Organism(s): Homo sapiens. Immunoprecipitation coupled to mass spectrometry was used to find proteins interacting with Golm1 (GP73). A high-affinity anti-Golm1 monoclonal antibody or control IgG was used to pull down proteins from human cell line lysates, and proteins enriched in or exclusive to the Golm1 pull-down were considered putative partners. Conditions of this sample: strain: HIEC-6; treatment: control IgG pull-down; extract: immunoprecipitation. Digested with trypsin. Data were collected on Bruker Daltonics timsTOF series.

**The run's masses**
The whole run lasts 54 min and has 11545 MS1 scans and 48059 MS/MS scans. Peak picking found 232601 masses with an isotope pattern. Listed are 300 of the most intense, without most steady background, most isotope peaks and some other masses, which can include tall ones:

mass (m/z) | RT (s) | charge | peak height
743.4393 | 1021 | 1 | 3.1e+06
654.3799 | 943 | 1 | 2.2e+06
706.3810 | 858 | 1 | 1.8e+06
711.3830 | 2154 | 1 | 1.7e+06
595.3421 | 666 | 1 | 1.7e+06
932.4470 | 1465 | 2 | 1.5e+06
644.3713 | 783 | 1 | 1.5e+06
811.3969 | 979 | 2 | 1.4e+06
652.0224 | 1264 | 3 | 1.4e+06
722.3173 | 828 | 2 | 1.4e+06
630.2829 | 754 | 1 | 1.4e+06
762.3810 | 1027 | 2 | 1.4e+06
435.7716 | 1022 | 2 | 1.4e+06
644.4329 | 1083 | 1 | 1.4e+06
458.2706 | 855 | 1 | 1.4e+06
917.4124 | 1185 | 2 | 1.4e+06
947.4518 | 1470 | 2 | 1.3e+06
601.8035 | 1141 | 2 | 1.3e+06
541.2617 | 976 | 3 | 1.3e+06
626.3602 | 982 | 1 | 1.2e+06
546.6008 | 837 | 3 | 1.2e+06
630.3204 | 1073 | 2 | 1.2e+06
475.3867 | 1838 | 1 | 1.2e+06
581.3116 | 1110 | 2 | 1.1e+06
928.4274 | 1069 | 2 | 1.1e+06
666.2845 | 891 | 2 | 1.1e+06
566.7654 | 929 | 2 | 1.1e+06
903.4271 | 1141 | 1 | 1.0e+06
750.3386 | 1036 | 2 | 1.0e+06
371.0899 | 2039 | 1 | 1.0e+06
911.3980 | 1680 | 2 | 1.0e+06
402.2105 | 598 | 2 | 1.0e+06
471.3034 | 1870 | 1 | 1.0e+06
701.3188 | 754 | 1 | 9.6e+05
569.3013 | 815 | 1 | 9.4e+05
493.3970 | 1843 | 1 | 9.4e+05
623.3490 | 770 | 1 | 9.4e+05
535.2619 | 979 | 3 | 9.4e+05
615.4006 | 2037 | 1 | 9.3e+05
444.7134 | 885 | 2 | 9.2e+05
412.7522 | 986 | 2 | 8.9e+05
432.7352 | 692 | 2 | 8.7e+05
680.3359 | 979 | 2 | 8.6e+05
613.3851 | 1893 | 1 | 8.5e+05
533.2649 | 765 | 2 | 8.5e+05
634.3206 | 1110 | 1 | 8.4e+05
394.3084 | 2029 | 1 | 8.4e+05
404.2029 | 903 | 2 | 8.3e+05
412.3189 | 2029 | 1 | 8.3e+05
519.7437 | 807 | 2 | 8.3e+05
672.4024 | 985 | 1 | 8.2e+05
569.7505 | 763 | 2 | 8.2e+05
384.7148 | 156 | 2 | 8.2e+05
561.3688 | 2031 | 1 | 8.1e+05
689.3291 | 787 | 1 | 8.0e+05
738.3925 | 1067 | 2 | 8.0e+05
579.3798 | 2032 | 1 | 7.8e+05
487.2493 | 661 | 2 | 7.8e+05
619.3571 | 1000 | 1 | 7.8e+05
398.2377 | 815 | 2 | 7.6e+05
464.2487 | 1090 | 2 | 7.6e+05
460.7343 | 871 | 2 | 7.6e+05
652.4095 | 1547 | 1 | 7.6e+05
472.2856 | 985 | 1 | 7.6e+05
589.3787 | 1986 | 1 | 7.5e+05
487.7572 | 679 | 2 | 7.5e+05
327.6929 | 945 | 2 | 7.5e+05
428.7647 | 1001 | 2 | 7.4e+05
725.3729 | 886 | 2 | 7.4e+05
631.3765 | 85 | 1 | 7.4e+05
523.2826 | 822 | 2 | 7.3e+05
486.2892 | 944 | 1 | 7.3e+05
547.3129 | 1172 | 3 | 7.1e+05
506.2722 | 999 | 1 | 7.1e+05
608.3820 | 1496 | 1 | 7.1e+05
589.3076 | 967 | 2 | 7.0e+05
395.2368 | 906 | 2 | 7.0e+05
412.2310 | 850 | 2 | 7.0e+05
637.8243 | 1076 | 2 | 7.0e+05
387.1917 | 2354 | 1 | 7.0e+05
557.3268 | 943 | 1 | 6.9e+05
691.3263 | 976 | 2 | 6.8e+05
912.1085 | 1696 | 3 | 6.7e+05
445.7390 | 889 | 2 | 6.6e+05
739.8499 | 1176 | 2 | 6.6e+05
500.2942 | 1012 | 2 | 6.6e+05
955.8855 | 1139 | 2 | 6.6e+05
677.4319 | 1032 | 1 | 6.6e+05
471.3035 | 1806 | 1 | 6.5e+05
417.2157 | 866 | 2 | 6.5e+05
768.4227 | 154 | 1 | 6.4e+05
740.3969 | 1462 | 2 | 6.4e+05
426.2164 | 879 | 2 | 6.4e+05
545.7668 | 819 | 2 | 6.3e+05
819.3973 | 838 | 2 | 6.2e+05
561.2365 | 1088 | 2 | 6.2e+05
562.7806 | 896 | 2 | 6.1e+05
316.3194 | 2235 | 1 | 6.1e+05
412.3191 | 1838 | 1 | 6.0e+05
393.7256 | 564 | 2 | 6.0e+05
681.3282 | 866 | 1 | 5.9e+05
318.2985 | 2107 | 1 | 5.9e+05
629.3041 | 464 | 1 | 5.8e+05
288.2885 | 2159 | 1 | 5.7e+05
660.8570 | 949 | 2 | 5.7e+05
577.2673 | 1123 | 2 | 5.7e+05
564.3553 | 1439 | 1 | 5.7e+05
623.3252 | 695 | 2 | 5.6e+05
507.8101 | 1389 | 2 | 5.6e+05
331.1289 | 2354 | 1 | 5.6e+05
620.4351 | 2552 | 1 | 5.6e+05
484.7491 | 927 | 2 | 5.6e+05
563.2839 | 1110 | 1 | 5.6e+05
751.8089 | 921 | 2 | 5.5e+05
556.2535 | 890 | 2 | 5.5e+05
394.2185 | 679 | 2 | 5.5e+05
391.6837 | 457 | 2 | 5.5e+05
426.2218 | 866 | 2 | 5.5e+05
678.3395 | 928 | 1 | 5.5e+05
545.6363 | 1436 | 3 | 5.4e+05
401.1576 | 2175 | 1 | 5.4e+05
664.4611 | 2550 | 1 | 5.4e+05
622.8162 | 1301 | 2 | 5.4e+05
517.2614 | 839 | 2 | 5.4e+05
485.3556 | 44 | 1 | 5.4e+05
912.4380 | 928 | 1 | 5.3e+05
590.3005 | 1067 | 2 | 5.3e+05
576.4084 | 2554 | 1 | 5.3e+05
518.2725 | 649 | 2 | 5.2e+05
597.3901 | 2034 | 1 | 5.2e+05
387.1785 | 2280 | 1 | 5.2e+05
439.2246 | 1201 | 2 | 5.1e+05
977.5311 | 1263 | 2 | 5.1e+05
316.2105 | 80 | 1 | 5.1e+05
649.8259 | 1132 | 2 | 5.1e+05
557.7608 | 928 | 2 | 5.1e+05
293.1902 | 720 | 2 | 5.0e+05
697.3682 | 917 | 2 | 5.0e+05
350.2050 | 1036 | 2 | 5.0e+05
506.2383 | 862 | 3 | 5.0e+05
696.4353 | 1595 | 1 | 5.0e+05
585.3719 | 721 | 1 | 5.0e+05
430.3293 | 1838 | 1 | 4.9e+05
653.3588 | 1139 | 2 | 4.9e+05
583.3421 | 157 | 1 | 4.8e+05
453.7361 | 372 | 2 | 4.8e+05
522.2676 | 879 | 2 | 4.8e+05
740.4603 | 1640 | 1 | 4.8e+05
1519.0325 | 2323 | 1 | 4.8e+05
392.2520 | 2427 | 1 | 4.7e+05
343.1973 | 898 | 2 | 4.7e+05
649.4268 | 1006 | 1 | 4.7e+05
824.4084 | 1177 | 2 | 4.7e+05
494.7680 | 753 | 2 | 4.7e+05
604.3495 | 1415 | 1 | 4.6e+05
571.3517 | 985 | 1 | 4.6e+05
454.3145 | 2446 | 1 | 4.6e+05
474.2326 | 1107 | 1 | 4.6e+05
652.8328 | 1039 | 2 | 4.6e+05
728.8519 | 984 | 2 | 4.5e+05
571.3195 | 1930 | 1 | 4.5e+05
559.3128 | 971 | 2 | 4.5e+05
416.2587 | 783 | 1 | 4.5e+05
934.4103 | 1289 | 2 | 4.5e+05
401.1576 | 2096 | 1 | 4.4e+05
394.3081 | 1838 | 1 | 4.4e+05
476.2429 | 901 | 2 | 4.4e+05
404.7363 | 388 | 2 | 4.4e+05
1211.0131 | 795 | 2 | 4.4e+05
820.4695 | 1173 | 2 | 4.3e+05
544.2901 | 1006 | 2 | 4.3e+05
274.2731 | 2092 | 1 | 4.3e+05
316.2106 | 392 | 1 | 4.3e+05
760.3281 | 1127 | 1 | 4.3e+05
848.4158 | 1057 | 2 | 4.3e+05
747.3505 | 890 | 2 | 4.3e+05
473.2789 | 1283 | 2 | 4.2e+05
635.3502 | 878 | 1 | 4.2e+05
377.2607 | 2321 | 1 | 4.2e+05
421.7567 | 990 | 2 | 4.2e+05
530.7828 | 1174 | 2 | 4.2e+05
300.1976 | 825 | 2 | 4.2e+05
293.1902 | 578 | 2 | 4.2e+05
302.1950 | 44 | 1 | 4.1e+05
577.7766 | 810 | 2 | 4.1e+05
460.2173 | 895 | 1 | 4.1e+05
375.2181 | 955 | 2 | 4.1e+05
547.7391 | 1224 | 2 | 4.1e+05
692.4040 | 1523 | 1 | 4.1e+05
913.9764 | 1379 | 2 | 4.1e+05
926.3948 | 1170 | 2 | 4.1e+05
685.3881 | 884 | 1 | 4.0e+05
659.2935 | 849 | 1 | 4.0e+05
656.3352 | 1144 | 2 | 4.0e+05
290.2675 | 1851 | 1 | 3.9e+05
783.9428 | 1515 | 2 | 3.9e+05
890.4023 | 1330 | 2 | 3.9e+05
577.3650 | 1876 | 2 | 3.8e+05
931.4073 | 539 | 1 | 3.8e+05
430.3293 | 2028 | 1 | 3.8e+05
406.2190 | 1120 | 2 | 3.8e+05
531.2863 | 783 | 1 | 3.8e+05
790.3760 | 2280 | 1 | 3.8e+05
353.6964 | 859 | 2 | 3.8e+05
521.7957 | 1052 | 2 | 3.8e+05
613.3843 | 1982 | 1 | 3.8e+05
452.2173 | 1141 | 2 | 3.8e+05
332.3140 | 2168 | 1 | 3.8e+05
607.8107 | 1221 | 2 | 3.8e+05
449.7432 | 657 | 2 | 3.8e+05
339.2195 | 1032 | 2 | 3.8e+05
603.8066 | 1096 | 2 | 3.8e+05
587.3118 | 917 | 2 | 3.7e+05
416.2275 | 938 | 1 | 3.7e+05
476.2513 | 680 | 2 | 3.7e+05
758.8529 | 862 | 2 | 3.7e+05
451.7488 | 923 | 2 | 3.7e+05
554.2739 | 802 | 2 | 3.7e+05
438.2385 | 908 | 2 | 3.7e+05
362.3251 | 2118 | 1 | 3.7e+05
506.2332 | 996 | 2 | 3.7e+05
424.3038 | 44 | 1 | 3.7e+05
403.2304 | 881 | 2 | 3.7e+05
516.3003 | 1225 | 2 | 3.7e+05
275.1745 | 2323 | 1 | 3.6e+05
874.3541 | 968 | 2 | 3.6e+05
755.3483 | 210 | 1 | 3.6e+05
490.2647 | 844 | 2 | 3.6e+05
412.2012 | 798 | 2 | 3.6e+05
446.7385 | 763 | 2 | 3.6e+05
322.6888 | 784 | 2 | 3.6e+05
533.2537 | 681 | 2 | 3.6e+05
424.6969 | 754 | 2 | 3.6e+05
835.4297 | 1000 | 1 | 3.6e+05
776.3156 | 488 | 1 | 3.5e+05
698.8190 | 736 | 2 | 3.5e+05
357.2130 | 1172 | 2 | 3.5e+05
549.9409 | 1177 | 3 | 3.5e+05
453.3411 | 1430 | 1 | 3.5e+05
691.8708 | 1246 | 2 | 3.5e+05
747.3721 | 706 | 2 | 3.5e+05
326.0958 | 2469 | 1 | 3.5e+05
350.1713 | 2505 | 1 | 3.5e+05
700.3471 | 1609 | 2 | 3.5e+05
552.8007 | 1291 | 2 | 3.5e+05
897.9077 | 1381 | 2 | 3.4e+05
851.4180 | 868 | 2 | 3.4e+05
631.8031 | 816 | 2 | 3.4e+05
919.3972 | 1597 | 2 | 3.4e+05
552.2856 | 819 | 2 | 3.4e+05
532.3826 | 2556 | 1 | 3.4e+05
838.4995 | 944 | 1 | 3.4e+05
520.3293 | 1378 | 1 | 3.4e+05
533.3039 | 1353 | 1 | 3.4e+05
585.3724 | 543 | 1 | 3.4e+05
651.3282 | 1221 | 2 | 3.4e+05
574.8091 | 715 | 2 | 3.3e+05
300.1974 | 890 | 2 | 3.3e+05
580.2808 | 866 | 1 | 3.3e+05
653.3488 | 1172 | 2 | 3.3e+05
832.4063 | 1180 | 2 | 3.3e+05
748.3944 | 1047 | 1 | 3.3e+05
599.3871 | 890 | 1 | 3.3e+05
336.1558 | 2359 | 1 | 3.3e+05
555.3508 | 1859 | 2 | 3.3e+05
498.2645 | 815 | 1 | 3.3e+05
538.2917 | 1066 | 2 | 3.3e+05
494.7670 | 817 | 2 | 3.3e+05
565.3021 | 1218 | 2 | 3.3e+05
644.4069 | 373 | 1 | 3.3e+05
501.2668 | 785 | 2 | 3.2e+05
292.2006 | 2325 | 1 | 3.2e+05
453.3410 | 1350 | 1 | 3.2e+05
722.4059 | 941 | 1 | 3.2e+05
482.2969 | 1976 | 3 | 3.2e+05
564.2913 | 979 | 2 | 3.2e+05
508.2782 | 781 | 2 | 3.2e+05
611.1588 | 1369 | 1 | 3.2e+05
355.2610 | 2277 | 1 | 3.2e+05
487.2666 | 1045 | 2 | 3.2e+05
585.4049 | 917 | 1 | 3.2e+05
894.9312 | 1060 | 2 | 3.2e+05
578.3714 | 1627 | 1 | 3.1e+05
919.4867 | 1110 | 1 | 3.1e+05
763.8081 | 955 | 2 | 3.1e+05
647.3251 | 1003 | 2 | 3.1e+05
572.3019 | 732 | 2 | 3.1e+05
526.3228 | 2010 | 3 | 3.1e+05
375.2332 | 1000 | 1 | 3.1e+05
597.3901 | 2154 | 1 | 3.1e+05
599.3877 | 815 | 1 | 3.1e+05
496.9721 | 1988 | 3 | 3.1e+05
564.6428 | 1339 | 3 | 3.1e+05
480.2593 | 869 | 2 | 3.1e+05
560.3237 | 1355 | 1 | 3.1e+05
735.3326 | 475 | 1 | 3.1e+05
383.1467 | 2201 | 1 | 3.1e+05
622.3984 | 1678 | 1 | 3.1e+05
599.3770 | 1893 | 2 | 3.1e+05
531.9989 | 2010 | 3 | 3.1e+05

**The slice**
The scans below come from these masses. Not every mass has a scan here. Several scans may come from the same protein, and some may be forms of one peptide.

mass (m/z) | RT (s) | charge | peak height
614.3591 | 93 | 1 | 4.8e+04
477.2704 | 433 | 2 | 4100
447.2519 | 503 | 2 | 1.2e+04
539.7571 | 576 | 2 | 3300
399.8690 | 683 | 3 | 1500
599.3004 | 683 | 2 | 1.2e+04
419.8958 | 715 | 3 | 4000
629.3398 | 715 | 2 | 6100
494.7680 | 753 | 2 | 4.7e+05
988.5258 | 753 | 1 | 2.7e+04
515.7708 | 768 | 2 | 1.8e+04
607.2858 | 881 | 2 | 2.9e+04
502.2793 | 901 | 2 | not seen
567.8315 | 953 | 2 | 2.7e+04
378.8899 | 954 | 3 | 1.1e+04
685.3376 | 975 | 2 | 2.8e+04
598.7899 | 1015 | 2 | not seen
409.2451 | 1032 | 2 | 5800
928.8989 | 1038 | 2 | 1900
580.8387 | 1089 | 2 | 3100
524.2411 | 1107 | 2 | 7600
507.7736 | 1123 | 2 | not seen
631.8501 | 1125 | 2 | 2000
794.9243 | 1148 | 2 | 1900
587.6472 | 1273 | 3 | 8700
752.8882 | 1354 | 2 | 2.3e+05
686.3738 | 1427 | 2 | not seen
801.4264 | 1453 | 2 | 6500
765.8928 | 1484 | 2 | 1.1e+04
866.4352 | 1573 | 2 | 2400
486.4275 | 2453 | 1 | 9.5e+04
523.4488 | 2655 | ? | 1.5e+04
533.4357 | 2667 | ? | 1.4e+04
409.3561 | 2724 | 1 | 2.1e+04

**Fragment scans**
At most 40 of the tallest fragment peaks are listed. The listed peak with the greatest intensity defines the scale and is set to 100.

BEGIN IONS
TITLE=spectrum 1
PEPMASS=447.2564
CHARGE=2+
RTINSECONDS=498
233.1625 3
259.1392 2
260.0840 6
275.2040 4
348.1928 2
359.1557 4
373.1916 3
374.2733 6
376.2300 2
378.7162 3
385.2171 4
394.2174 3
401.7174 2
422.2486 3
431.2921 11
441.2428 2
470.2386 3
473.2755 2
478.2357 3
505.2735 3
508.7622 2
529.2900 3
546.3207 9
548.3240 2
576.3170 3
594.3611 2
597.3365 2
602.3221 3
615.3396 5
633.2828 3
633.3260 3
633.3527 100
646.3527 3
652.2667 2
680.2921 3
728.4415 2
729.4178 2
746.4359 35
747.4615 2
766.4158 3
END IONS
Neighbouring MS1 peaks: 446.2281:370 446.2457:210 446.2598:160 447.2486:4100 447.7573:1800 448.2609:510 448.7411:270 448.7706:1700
First choice: FISDGVKK (prob. 99%)
Annotation: a2 = 233.1625, SDG internal = 260.0840, y2 = 275.2040, b3 = 348.1928, SDGV internal = 359.1557, y3 = 374.2733, y4 = 431.2921, y5-NH3 = 529.2900, y5 = 546.3207, y6-H2O = 615.3396, y6 = 633.3527, y7 = 746.4359

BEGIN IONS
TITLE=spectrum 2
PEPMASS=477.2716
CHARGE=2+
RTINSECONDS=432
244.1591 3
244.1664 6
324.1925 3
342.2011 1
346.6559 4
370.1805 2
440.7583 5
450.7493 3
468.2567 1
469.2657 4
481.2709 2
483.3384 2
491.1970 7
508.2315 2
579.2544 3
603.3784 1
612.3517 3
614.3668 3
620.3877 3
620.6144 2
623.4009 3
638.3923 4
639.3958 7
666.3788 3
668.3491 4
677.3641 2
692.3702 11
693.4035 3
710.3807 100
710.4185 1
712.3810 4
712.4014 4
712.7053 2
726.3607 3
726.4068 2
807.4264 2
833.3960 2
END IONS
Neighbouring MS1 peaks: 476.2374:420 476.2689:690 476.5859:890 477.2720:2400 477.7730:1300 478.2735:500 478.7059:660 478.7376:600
First choice: unassigned

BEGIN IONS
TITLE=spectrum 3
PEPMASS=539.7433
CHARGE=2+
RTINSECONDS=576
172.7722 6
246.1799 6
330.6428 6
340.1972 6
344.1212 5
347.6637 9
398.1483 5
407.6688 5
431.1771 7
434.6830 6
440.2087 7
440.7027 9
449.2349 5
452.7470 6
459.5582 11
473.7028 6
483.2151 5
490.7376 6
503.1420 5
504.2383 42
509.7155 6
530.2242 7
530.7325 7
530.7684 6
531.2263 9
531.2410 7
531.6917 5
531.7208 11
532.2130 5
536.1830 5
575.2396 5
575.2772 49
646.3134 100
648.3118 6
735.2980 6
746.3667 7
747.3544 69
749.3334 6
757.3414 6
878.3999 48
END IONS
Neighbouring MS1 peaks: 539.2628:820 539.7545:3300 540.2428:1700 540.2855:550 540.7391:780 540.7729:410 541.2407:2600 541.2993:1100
First choice: AEMTAAAEER (prob. 99%)
Annotation: y4 = 504.2383, precursor-H2O^2+ = 530.7325, precursor-NH3^2+ = 531.2263, b6 = 575.2396, y5 = 575.2772, y6 = 646.3134, y7 = 747.3544, y8 = 878.3999

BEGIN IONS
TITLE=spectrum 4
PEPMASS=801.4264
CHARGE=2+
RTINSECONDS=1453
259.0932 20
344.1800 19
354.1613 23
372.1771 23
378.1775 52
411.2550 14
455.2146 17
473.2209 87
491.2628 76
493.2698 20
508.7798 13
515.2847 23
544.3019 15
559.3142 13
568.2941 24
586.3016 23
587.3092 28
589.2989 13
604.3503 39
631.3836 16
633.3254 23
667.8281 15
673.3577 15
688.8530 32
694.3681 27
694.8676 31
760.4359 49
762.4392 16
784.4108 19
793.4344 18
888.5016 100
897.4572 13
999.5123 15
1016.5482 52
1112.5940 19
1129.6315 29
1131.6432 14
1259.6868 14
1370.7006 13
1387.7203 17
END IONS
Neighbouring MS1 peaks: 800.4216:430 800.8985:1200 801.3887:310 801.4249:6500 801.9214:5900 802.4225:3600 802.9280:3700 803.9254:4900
First choice: TIEELQQK[+27.9949]ILC[+57.0215]AK (prob. 90%)
Annotation: EE internal = 259.0932, b3 = 344.1800, IEE internal = 372.1771, y3 = 378.1775, b4-H2O = 455.2146, b4 = 473.2209, y4 = 491.2628, y8^2+ = 508.7798, b5-H2O = 568.2941, b5 = 586.3016, y5 = 604.3503, y11^2+ = 694.3681, y11^2+ isotope = 694.8676, y6 = 760.4359, y7 = 888.5016, y8-NH3 = 999.5123, y8 = 1016.5482, y9-NH3 = 1112.5940, y9 = 1129.6315, y11-NH3 = 1370.7006, y11 = 1387.7203

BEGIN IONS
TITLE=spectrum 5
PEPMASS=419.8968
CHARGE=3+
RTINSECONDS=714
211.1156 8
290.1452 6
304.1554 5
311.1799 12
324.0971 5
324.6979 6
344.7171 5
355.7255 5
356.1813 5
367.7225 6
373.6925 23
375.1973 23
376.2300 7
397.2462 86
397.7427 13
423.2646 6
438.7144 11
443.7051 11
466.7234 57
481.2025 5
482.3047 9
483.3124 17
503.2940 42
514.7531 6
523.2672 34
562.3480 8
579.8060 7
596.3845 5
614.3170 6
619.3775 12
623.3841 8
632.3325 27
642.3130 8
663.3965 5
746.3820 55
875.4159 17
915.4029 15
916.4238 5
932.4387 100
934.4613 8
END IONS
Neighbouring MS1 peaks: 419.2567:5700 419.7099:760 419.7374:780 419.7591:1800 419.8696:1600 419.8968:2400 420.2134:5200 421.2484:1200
First choice: VLIGENEKAER (prob. 99%)
Annotation: y6^2+ = 373.6925, y3 = 375.1973, y8^2+ = 466.7234, y4 = 503.2940, y9-NH3^2+ = 514.7531, y9^2+ = 523.2672, y10^2+ = 579.8060, y5-H2O = 614.3170, y5 = 632.3325, y6 = 746.3820, y7 = 875.4159, y8-NH3 = 915.4029, y8 = 932.4387

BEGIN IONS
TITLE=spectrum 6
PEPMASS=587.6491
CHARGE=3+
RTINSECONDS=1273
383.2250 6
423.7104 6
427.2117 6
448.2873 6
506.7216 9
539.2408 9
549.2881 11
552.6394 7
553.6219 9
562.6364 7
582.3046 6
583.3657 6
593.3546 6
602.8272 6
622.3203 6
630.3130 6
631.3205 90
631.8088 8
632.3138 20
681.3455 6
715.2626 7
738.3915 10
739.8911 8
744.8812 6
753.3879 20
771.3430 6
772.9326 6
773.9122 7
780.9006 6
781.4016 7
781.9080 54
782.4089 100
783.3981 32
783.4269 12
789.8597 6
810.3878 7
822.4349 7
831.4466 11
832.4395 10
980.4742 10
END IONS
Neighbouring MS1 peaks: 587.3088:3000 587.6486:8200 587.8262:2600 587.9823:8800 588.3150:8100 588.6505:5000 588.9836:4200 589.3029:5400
First choice: no peptide assigned

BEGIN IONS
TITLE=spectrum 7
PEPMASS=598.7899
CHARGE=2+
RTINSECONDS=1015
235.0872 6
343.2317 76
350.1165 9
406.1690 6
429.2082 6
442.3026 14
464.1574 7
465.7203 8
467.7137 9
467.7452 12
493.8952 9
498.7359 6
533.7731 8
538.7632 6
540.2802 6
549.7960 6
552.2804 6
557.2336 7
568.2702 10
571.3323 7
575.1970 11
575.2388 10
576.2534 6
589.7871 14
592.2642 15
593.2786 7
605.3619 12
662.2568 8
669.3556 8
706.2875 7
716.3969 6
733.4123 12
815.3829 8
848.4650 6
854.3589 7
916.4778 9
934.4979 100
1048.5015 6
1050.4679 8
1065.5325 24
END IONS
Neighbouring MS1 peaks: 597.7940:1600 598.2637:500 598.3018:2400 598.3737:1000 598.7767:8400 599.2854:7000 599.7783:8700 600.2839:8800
First choice: MMSNQYVPVK (prob. 99%)
Annotation: a2 = 235.0872, y3 = 343.2317, b3 = 350.1165, NQY internal = 406.1690, y4 = 442.3026, b4 = 464.1574, y8^2+ = 467.7452, b5-NH3 = 575.1970, precursor-H2O^2+ = 589.7871, y5 = 605.3619, y6-NH3 = 716.3969, y6 = 733.4123, b7 = 854.3589, y8-H2O = 916.4778, y8 = 934.4979, y9-NH3 = 1048.5015, b9 = 1050.4679, y9 = 1065.5325

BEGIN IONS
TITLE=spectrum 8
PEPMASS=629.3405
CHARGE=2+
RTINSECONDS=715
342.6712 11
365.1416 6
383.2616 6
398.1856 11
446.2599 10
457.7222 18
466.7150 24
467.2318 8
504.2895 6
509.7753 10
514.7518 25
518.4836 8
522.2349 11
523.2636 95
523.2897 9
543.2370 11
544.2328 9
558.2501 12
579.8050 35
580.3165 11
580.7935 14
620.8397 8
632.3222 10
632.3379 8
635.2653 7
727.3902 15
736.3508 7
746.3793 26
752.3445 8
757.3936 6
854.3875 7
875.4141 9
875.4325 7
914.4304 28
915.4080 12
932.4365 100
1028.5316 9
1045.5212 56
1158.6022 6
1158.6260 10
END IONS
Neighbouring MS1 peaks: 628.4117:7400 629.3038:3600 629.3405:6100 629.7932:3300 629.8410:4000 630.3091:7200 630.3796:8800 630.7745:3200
The same neutral mass as scan 5, at another charge and at about the same time. Recurring here: scan 5's y5, y6, y7, y8, y9^2+ and y10^2+.
First choice: VLIGENEKAER (prob. 99%)
Annotation: b4 = 383.2616, y9-NH3^2+ = 514.7518, y9^2+ = 523.2636, y10^2+ = 579.8050, y5 = 632.3379, y6 = 746.3793, y7 = 875.4141, y8-H2O = 914.4304, y8-NH3 = 915.4080, y8 = 932.4365, y9 = 1045.5212, y10 = 1158.6022

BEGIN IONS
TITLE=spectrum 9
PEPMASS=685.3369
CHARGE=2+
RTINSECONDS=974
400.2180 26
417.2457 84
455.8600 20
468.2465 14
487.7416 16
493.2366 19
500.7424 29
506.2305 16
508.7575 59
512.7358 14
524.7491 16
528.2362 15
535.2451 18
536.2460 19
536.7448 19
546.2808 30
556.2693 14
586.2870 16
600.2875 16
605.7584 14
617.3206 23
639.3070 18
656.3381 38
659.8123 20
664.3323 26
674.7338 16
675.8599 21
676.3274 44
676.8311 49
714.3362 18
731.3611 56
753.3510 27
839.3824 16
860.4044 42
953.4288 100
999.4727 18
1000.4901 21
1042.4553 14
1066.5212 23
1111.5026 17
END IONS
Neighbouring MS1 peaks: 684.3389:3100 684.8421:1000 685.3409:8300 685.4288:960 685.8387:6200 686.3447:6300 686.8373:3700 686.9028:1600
First choice: [-17.0265]-QLERENAELER (prob. 99%)
Annotation: y3-NH3 = 400.2180, y3 = 417.2457, b4-NH3 = 493.2366, y8^2+ = 508.7575, b9-H2O^2+ = 524.7491, y4 = 546.2808, y5-NH3 = 600.2875, y5 = 617.3206, b5 = 639.3070, precursor-H2O^2+ = 676.3274, precursor-NH3^2+ = 676.8311, y6-NH3 = 714.3362, y6 = 731.3611, b6 = 753.3510, y7 = 860.4044, b8 = 953.4288, y8-NH3 = 999.4727, b9 = 1066.5212

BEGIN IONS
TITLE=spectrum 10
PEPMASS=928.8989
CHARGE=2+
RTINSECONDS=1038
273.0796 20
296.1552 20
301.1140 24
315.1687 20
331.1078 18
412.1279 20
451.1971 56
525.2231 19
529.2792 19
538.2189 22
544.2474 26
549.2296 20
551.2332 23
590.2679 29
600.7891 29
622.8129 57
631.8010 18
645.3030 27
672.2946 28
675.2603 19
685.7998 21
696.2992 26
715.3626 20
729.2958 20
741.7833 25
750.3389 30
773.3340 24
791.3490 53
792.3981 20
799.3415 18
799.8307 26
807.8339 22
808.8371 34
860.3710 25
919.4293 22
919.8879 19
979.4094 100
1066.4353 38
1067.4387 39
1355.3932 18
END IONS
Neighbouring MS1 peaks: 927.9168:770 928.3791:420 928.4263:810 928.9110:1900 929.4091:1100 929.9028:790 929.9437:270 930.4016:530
First choice: ELAGGDFTSPDASASSC[+57.0215]GK (prob. 90%)
Annotation: b3-H2O = 296.1552, AGGD internal = 301.1140, y4 = 451.1971, b6-H2O = 525.2231, y5 = 538.2189, b7-H2O = 672.2946, y7 = 696.2992, b8-H2O = 773.3340, b8 = 791.3490, y17^2+ = 807.8339, b9-H2O = 860.3710, precursor-H2O^2+ = 919.8879, y10 = 979.4094, y11 = 1066.4353, y11 isotope = 1067.4387

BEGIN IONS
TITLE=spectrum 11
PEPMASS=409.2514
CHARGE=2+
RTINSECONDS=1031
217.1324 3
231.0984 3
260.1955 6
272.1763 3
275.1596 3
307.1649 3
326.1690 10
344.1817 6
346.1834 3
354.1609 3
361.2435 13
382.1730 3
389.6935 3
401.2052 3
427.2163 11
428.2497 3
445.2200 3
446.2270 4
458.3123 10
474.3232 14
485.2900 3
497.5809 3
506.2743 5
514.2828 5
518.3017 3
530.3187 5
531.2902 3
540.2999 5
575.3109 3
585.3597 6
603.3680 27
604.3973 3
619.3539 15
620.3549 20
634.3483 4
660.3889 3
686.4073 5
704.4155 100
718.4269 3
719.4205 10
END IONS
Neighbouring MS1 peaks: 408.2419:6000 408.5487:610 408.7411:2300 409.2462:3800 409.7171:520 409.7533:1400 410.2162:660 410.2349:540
First choice: ITELTLK (prob. 95%)
Annotation: TE internal = 231.0984, y2 = 260.1955, b3-H2O = 326.1690, b3 = 344.1817, y3 = 361.2435, y4 = 474.3232, b5-H2O = 540.2999, y5-H2O = 585.3597, y5 = 603.3680, y6-H2O = 686.4073, y6 = 704.4155

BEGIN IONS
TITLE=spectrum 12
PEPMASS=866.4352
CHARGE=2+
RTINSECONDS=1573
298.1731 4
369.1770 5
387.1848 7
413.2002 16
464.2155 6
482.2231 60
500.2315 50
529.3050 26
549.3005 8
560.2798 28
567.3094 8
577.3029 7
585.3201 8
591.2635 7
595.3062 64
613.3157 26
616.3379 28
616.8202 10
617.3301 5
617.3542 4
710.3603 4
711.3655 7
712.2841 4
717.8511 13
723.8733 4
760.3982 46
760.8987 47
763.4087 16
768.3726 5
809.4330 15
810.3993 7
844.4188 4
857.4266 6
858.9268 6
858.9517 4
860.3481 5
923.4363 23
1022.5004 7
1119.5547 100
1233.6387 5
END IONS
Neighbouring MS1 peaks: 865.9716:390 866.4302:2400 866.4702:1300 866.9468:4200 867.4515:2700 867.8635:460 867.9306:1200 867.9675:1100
First choice: EAELGLPFSPLC[+57.0215]DRK (prob. 90%)
Annotation: SPL internal = 298.1731, b5-H2O = 482.2231, b5 = 500.2315, y9^2+ = 560.2798, a6 = 585.3201, b6-H2O = 595.3062, b6 = 613.3157, y10^2+ = 616.8202, b7 = 710.3603, b8 = 857.4266, y8 = 1022.5004, y9 = 1119.5547

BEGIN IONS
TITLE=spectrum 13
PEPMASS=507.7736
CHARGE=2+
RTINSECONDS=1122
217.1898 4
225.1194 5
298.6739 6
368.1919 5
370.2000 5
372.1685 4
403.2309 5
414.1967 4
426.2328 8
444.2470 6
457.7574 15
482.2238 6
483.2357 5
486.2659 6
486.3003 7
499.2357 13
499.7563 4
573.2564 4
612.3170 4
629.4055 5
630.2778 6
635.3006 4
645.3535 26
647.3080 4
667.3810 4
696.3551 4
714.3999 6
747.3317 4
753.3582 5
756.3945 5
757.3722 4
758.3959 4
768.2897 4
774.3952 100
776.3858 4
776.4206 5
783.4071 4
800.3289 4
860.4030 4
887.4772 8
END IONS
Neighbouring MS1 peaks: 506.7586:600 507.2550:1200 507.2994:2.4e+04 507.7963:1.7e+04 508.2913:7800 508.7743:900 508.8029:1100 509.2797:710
First choice: [+26.0157]-TIEELQQK (prob. 85%) / something unlisted (prob. 15%)
Annotation: b3 = 370.2000, y3 = 403.2309, y7^2+ = 444.2470, b4 = 499.2357, b5 = 612.3170, y5 = 645.3535, y6-H2O = 756.3945, y6-NH3 = 757.3722, y6 = 774.3952, y7 = 887.4772

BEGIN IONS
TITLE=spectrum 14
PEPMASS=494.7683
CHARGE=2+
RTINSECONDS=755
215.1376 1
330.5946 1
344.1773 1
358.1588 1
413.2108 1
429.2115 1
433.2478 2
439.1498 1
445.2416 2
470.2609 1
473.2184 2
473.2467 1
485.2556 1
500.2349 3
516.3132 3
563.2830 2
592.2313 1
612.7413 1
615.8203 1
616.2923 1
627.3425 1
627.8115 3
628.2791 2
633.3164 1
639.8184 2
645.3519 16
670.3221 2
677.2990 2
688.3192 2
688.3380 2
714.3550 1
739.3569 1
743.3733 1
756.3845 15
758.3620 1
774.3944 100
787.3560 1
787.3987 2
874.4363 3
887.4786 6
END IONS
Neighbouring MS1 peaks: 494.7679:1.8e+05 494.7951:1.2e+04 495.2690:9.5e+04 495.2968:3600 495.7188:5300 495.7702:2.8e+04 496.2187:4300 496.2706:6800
Compared with scan 13, the neutral mass is about 26.01 Da lighter. The peaks in common include scan 13's y5, y6 and y7. Moved by the same mass: that scan's b4 to 473.2184.
First choice: TIEELQQK (prob. 99%)
Annotation: b2 = 215.1376, b3 = 344.1773, b4 = 473.2184, IEEL internal = 485.2556, EELQ internal = 500.2349, y4 = 516.3132, y5-H2O = 627.3425, y5 = 645.3519, b6 = 714.3550, y6-H2O = 756.3845, y6 = 774.3944, y7 = 887.4786

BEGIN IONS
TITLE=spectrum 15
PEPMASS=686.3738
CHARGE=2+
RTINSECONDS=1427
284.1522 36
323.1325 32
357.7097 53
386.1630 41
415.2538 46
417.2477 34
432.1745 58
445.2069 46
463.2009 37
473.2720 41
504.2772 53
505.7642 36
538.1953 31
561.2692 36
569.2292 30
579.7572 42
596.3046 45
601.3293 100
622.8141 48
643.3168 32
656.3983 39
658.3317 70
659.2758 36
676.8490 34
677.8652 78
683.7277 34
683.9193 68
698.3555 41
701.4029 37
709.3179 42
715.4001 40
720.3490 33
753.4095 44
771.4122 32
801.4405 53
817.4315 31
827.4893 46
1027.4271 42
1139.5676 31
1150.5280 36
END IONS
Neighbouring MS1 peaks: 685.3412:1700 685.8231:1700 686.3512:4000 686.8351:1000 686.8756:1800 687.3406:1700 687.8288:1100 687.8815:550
First choice: GGETSLIIPSLER (prob. 99%)
Annotation: y6^2+ = 357.7097, TSLI internal = 415.2538, y3 = 417.2477, b5 = 432.1745, y4 = 504.2772, y5 = 601.3293, b7 = 658.3317, precursor-NH3^2+ = 677.8652, b8-H2O = 753.4095, b8 = 771.4122, y7 = 827.4893

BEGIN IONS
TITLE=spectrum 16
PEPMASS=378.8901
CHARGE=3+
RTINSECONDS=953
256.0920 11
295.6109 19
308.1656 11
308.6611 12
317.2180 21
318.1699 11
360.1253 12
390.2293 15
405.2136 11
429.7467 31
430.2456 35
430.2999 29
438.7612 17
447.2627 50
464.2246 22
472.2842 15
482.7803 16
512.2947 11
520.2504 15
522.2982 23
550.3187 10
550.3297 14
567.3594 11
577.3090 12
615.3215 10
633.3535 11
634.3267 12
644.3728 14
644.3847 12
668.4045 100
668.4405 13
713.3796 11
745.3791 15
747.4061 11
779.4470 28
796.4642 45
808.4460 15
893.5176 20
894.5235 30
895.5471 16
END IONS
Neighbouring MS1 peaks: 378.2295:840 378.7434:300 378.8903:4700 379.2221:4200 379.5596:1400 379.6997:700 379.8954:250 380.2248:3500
First choice: LGAPQTHLGLK (prob. 99%)
Annotation: y3 = 317.2180, y4 = 430.2999, y8^2+ = 447.2627, PQTH internal = 464.2246, y9^2+ = 482.7803, y5-NH3 = 550.3297, y5 = 567.3594, PQTHL internal = 577.3090, PQTHLG internal = 634.3267, y6 = 668.4045, y7 = 796.4642, y8 = 893.5176

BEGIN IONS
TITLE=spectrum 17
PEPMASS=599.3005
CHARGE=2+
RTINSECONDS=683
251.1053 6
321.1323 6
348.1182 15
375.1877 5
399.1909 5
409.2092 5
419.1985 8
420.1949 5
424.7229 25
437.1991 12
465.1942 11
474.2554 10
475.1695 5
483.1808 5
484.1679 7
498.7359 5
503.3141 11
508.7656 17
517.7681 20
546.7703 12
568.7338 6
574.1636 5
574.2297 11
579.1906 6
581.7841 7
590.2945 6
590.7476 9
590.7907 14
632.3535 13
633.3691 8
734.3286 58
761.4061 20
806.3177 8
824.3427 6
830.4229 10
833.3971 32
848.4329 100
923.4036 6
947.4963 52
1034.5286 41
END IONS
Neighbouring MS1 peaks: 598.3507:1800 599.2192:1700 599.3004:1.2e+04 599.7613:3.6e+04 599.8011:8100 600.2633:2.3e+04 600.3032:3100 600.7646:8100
First choice: YSVSEEEVKK (prob. 99%)
Annotation: b2 = 251.1053, a4 = 409.2092, b4-H2O = 419.1985, y7^2+ = 424.7229, b4 = 437.1991, y8^2+ = 474.2554, y4 = 503.3141, y9-H2O^2+ = 508.7656, y9^2+ = 517.7681, precursor-H2O^2+ = 590.2945, precursor-NH3^2+ = 590.7907, y5 = 632.3535, y6 = 761.4061, b7-H2O = 806.3177, b7 = 824.3427, y7-H2O = 830.4229, y7 = 848.4329, b8 = 923.4036, y8 = 947.4963, y9 = 1034.5286

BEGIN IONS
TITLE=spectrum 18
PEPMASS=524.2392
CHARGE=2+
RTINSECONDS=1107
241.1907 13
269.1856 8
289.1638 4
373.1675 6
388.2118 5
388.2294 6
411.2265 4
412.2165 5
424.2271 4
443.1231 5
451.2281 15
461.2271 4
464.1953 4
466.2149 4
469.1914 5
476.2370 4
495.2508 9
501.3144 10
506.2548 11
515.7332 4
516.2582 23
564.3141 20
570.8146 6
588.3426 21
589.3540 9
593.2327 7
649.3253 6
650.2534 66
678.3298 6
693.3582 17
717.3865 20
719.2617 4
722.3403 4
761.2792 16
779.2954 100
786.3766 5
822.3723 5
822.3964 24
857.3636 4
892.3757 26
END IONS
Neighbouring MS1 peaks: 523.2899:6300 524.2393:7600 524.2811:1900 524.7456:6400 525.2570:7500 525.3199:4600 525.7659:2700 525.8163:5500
First choice: [+42.0106]-LLEGEEC[+57.0215]R (prob. 85%) / something unlisted (prob. 15%)
Annotation: a2 = 241.1907, b2 = 269.1856, y3 = 464.1953, y4 = 593.2327, y5 = 650.2534, y6-H2O = 761.2792, y6 = 779.2954, y7 = 892.3757

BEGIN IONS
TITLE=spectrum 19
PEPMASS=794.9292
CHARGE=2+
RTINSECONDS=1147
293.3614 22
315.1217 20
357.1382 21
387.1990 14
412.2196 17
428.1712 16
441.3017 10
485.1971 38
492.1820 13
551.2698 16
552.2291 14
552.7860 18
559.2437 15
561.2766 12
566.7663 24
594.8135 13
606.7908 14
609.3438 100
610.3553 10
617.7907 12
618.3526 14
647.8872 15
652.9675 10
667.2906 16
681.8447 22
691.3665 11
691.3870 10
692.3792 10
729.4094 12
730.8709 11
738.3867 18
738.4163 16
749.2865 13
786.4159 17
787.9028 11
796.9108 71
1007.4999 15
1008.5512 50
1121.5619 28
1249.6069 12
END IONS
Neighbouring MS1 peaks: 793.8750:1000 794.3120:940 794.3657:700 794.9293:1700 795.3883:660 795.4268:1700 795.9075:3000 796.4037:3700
First choice: LLLENDSLSKDVSR (prob. 90%)
Annotation: y12^2+ = 681.8447, y6 = 691.3665, y13^2+ = 738.3867, precursor-NH3^2+ = 786.4159, y11 = 1249.6069

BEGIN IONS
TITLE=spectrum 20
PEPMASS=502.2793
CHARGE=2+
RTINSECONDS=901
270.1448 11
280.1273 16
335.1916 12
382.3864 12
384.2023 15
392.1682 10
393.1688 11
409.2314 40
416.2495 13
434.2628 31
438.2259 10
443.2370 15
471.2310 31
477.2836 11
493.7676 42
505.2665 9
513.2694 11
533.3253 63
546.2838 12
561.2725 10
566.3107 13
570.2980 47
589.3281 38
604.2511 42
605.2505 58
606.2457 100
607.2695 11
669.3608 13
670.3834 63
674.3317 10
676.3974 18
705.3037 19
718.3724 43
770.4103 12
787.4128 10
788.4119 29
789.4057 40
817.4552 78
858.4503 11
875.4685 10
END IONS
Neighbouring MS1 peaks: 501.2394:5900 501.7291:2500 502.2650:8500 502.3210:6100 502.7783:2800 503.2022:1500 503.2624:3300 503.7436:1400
First choice: SVFHVVTSK (prob. 99%)
Annotation: y3 = 335.1916, VFH internal = 384.2023, y7^2+ = 409.2314, y4-H2O = 416.2495, y4 = 434.2628, a4 = 443.2370, b4 = 471.2310, precursor-NH3^2+ = 493.7676, y5 = 533.3253, b5 = 570.2980, b6 = 669.3608, y6 = 670.3834, b7 = 770.4103, y7 = 817.4552

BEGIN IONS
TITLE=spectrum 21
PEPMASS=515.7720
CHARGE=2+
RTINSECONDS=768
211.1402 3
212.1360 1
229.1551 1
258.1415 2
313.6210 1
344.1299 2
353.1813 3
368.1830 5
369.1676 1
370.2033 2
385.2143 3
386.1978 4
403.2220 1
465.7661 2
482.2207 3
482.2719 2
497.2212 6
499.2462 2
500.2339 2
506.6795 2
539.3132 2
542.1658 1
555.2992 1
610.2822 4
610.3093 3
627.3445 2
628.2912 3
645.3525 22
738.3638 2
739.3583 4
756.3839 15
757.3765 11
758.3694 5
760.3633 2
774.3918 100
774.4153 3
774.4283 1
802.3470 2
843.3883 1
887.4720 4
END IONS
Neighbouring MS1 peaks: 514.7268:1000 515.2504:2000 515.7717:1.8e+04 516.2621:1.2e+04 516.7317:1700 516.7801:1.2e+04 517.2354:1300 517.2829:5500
Relative to scan 14, this peptide measures about 42.01 Da heavier. Shared peaks include that scan's y5, y6 and y7.
First choice: [+42.0106]-TIEELQQK (prob. 80%) / something unlisted (prob. 20%)
Annotation: a2 = 229.1551, y2-NH3 = 258.1415, b3-H2O = 368.1830, LQQ internal = 370.2033, y3-H2O = 385.2143, b3 = 386.1978, y3 = 403.2220, b4-H2O = 497.2212, ELQQ internal = 499.2462, EELQ internal = 500.2339, b5-H2O = 610.3093, y5-H2O = 627.3445, y5 = 645.3525, b6-H2O = 738.3638, b6-NH3 = 739.3583, b6 = 756.3839, y6-NH3 = 757.3765, y6 = 774.3918, y7 = 887.4720

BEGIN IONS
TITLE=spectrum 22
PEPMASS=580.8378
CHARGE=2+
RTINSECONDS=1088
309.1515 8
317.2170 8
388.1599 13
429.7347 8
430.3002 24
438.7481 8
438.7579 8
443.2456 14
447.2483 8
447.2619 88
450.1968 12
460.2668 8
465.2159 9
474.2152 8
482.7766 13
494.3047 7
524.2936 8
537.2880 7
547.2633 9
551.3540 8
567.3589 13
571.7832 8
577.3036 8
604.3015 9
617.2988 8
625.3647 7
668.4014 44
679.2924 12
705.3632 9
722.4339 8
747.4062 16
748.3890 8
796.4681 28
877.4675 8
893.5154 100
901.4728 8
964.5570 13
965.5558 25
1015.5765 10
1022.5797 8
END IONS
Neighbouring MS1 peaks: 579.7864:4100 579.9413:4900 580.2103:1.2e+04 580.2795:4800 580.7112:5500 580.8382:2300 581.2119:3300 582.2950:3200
Against scan 16, this peptide measures about 26.01 Da heavier. Recurring here: that scan's y3, y4, y5, y6, y7, y8, y8^2+ and y9^2+.
First choice: [+26.0157]-LGAPQTHLGLK (prob. 85%) / something unlisted (prob. 15%)
Annotation: y3 = 317.2170, y4 = 430.3002, y8-NH3^2+ = 438.7481, y8^2+ = 447.2619, y9^2+ = 482.7766, y5 = 567.3589, b6-NH3 = 577.3036, y6 = 668.4014, y7 = 796.4681, y8 = 893.5154, b9 = 901.4728, y9 = 964.5570

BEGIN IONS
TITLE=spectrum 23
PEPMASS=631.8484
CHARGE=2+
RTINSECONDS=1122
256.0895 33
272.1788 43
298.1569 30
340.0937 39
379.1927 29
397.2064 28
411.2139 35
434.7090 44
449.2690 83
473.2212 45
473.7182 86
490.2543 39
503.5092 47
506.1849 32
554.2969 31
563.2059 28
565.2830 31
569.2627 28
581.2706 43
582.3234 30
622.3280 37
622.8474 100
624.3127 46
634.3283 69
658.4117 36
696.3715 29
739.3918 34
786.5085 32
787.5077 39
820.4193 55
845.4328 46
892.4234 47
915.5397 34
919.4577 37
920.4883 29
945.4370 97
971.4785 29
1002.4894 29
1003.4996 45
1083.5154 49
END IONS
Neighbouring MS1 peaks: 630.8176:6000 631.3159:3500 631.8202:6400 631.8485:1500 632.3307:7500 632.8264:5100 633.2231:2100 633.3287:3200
First choice: EAFEKEVGIIK (prob. 90%)
Annotation: y8-H2O^2+ = 449.2690, precursor-H2O^2+ = 622.8474, y6 = 658.4117, y7 = 786.5085, y8 = 915.5397, b9 = 1003.4996

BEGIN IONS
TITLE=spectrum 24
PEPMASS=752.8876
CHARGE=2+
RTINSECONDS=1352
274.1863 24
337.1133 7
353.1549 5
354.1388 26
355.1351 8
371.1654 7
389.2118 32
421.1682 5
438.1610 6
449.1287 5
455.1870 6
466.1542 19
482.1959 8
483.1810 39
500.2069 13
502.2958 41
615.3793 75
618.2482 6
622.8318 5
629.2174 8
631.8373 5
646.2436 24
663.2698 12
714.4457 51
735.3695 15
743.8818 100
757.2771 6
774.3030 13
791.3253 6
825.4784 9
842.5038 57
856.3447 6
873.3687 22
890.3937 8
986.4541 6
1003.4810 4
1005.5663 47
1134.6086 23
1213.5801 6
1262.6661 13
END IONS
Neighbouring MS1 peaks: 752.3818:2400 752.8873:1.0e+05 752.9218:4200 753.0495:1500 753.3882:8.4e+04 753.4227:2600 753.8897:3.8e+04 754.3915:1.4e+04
First choice: QNQEYQVLLDVR (prob. 99%)
Annotation: y2 = 274.1863, b3-H2O = 353.1549, b3-NH3 = 354.1388, b3 = 371.1654, y3 = 389.2118, QEY internal = 421.1682, b4-H2O = 482.1959, b4-NH3 = 483.1810, b4 = 500.2069, y4 = 502.2958, y5 = 615.3793, y10-H2O^2+ = 622.8318, y10^2+ = 631.8373, b5-NH3 = 646.2436, b5 = 663.2698, y6 = 714.4457, precursor-H2O^2+ = 743.8818, b6-NH3 = 774.3030, b6 = 791.3253, y7-NH3 = 825.4784, y7 = 842.5038, b7-NH3 = 873.3687, b7 = 890.3937, b8-NH3 = 986.4541, b8 = 1003.4810, y8 = 1005.5663, y9 = 1134.6086, b10-H2O = 1213.5801, y10 = 1262.6661

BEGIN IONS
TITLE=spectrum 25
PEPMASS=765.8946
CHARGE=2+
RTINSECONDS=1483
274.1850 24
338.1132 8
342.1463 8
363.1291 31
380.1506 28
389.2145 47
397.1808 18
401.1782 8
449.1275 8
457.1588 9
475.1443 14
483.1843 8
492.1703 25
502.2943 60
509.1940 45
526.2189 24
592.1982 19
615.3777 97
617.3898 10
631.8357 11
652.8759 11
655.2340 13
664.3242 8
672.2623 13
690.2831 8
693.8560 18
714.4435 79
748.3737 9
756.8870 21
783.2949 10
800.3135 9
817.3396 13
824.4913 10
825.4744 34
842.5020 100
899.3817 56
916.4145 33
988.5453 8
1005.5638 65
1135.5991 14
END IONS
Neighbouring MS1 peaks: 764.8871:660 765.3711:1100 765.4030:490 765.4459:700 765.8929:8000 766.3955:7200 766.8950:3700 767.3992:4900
Compared with scan 24, this peptide measures about 26.01 Da heavier. Recurring here: that scan's y2, y3, y4, y5, y6, y7, y8 and y10^2+. Shifted by that mass: that scan's b3 to 397.1808, b4 to 526.2189, b6 to 817.3396, b7 to 916.4145.
First choice: [+26.0157]-QNQEYQVLLDVR (prob. 75%) / something unlisted (prob. 25%)
Annotation: y2 = 274.1850, b3-NH3 = 380.1506, y3 = 389.2145, b3 = 397.1808, y4 = 502.2943, b4-NH3 = 509.1940, b4 = 526.2189, y5 = 615.3777, y10^2+ = 631.8357, b5-NH3 = 672.2623, y6 = 714.4435, precursor-H2O^2+ = 756.8870, b6-NH3 = 800.3135, b6 = 817.3396, y7-H2O = 824.4913, y7-NH3 = 825.4744, y7 = 842.5020, b7-NH3 = 899.3817, b7 = 916.4145, y8-NH3 = 988.5453, y8 = 1005.5638

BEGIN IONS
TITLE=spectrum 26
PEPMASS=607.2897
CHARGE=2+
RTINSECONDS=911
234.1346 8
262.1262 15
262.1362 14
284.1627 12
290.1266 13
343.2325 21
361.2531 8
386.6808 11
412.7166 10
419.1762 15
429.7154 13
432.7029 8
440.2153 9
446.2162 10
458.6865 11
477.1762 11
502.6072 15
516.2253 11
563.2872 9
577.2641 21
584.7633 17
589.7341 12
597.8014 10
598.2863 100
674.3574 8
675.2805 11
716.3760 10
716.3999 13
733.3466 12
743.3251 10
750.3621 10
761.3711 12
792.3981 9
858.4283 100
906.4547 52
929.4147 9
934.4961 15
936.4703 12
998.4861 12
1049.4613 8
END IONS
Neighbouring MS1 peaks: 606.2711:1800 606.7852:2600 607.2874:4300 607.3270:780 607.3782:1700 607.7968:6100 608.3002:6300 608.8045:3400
First choice: M[+15.9949]MSNQYVPVK picked at isotope +1 (prob. 30%) / MM[+15.9949]SNQYVPVK picked at isotope +1 (prob. 20%) / something unlisted (prob. 50%)
Annotation, taking the likeliest candidate: y3 = 343.2325, precursor-NH3^2+ = 598.2863, y6-NH3 = 716.3999, y8 = 934.4961, b9-NH3 = 1049.4613

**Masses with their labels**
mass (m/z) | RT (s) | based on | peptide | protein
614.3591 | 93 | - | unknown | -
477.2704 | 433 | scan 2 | unknown | -
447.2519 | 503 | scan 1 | FISDGVKK | C3 of Bos taurus, a contaminant
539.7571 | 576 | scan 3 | AEMTAAAEER | CEP290
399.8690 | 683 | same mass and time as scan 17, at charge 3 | YSVSEEEVKK | UACA
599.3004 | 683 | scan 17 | YSVSEEEVKK | UACA
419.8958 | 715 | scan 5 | VLIGENEKAER | ADAR
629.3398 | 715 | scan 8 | VLIGENEKAER | ADAR
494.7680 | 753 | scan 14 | TIEELQQK | -
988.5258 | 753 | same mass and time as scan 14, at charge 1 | TIEELQQK | -
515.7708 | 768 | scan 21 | [+42.0106]-TIEELQQK (uncertain) | -
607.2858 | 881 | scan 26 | M[+15.9949]MSNQYVPVK picked at isotope +1 (only a guess) | UACA, if the peptide is right
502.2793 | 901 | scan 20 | SVFHVVTSK | UACA
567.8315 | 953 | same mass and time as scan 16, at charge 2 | LGAPQTHLGLK | EFHD2 (or a close relative)
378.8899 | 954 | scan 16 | LGAPQTHLGLK | EFHD2 (or a close relative)
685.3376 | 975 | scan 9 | [-17.0265]-QLERENAELER | -
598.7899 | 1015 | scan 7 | MMSNQYVPVK | UACA
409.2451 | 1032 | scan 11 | ITELTLK | UACA
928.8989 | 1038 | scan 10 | ELAGGDFTSPDASASSC[+57.0215]GK | PPP1R9A
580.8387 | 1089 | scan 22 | [+26.0157]-LGAPQTHLGLK | EFHD2 (or a close relative)
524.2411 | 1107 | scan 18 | [+42.0106]-LLEGEEC[+57.0215]R | KRT6C (or a close relative), a contaminant
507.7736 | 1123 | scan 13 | [+26.0157]-TIEELQQK | -
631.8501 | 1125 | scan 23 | EAFEKEVGIIK | UACA
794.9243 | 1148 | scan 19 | LLLENDSLSKDVSR | UACA
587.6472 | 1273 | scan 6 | unknown | -
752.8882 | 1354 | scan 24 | QNQEYQVLLDVR | -
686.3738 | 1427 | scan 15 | GGETSLIIPSLER | CEP290
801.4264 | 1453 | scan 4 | TIEELQQK[+27.9949]ILC[+57.0215]AK | -
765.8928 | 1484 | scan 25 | [+26.0157]-QNQEYQVLLDVR (uncertain) | -
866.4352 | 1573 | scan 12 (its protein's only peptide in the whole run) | EAELGLPFSPLC[+57.0215]DRK | PDE1A (or a close relative) (rests on one peptide)
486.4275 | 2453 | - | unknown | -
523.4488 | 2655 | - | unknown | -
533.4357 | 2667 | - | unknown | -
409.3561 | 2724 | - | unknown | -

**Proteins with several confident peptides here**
- Scans 3 and 15: 2 peptides of Centrosomal protein of 290 kDa (CEP290, O15078). These scans cover residues 669-681 and 1753-1762 of its 2479 residues.
- Scans 7, 11, 17, 19, 20 and 23: 6 peptides of Uveal autoantigen with coiled-coil domains and ankyrin repeats (UACA, Q9BZF9). These scans cover residues 70-78, 705-711, 785-798, 854-863, 1016-1025 and 1174-1184 of its 1416 residues. Scan 26 may belong here too.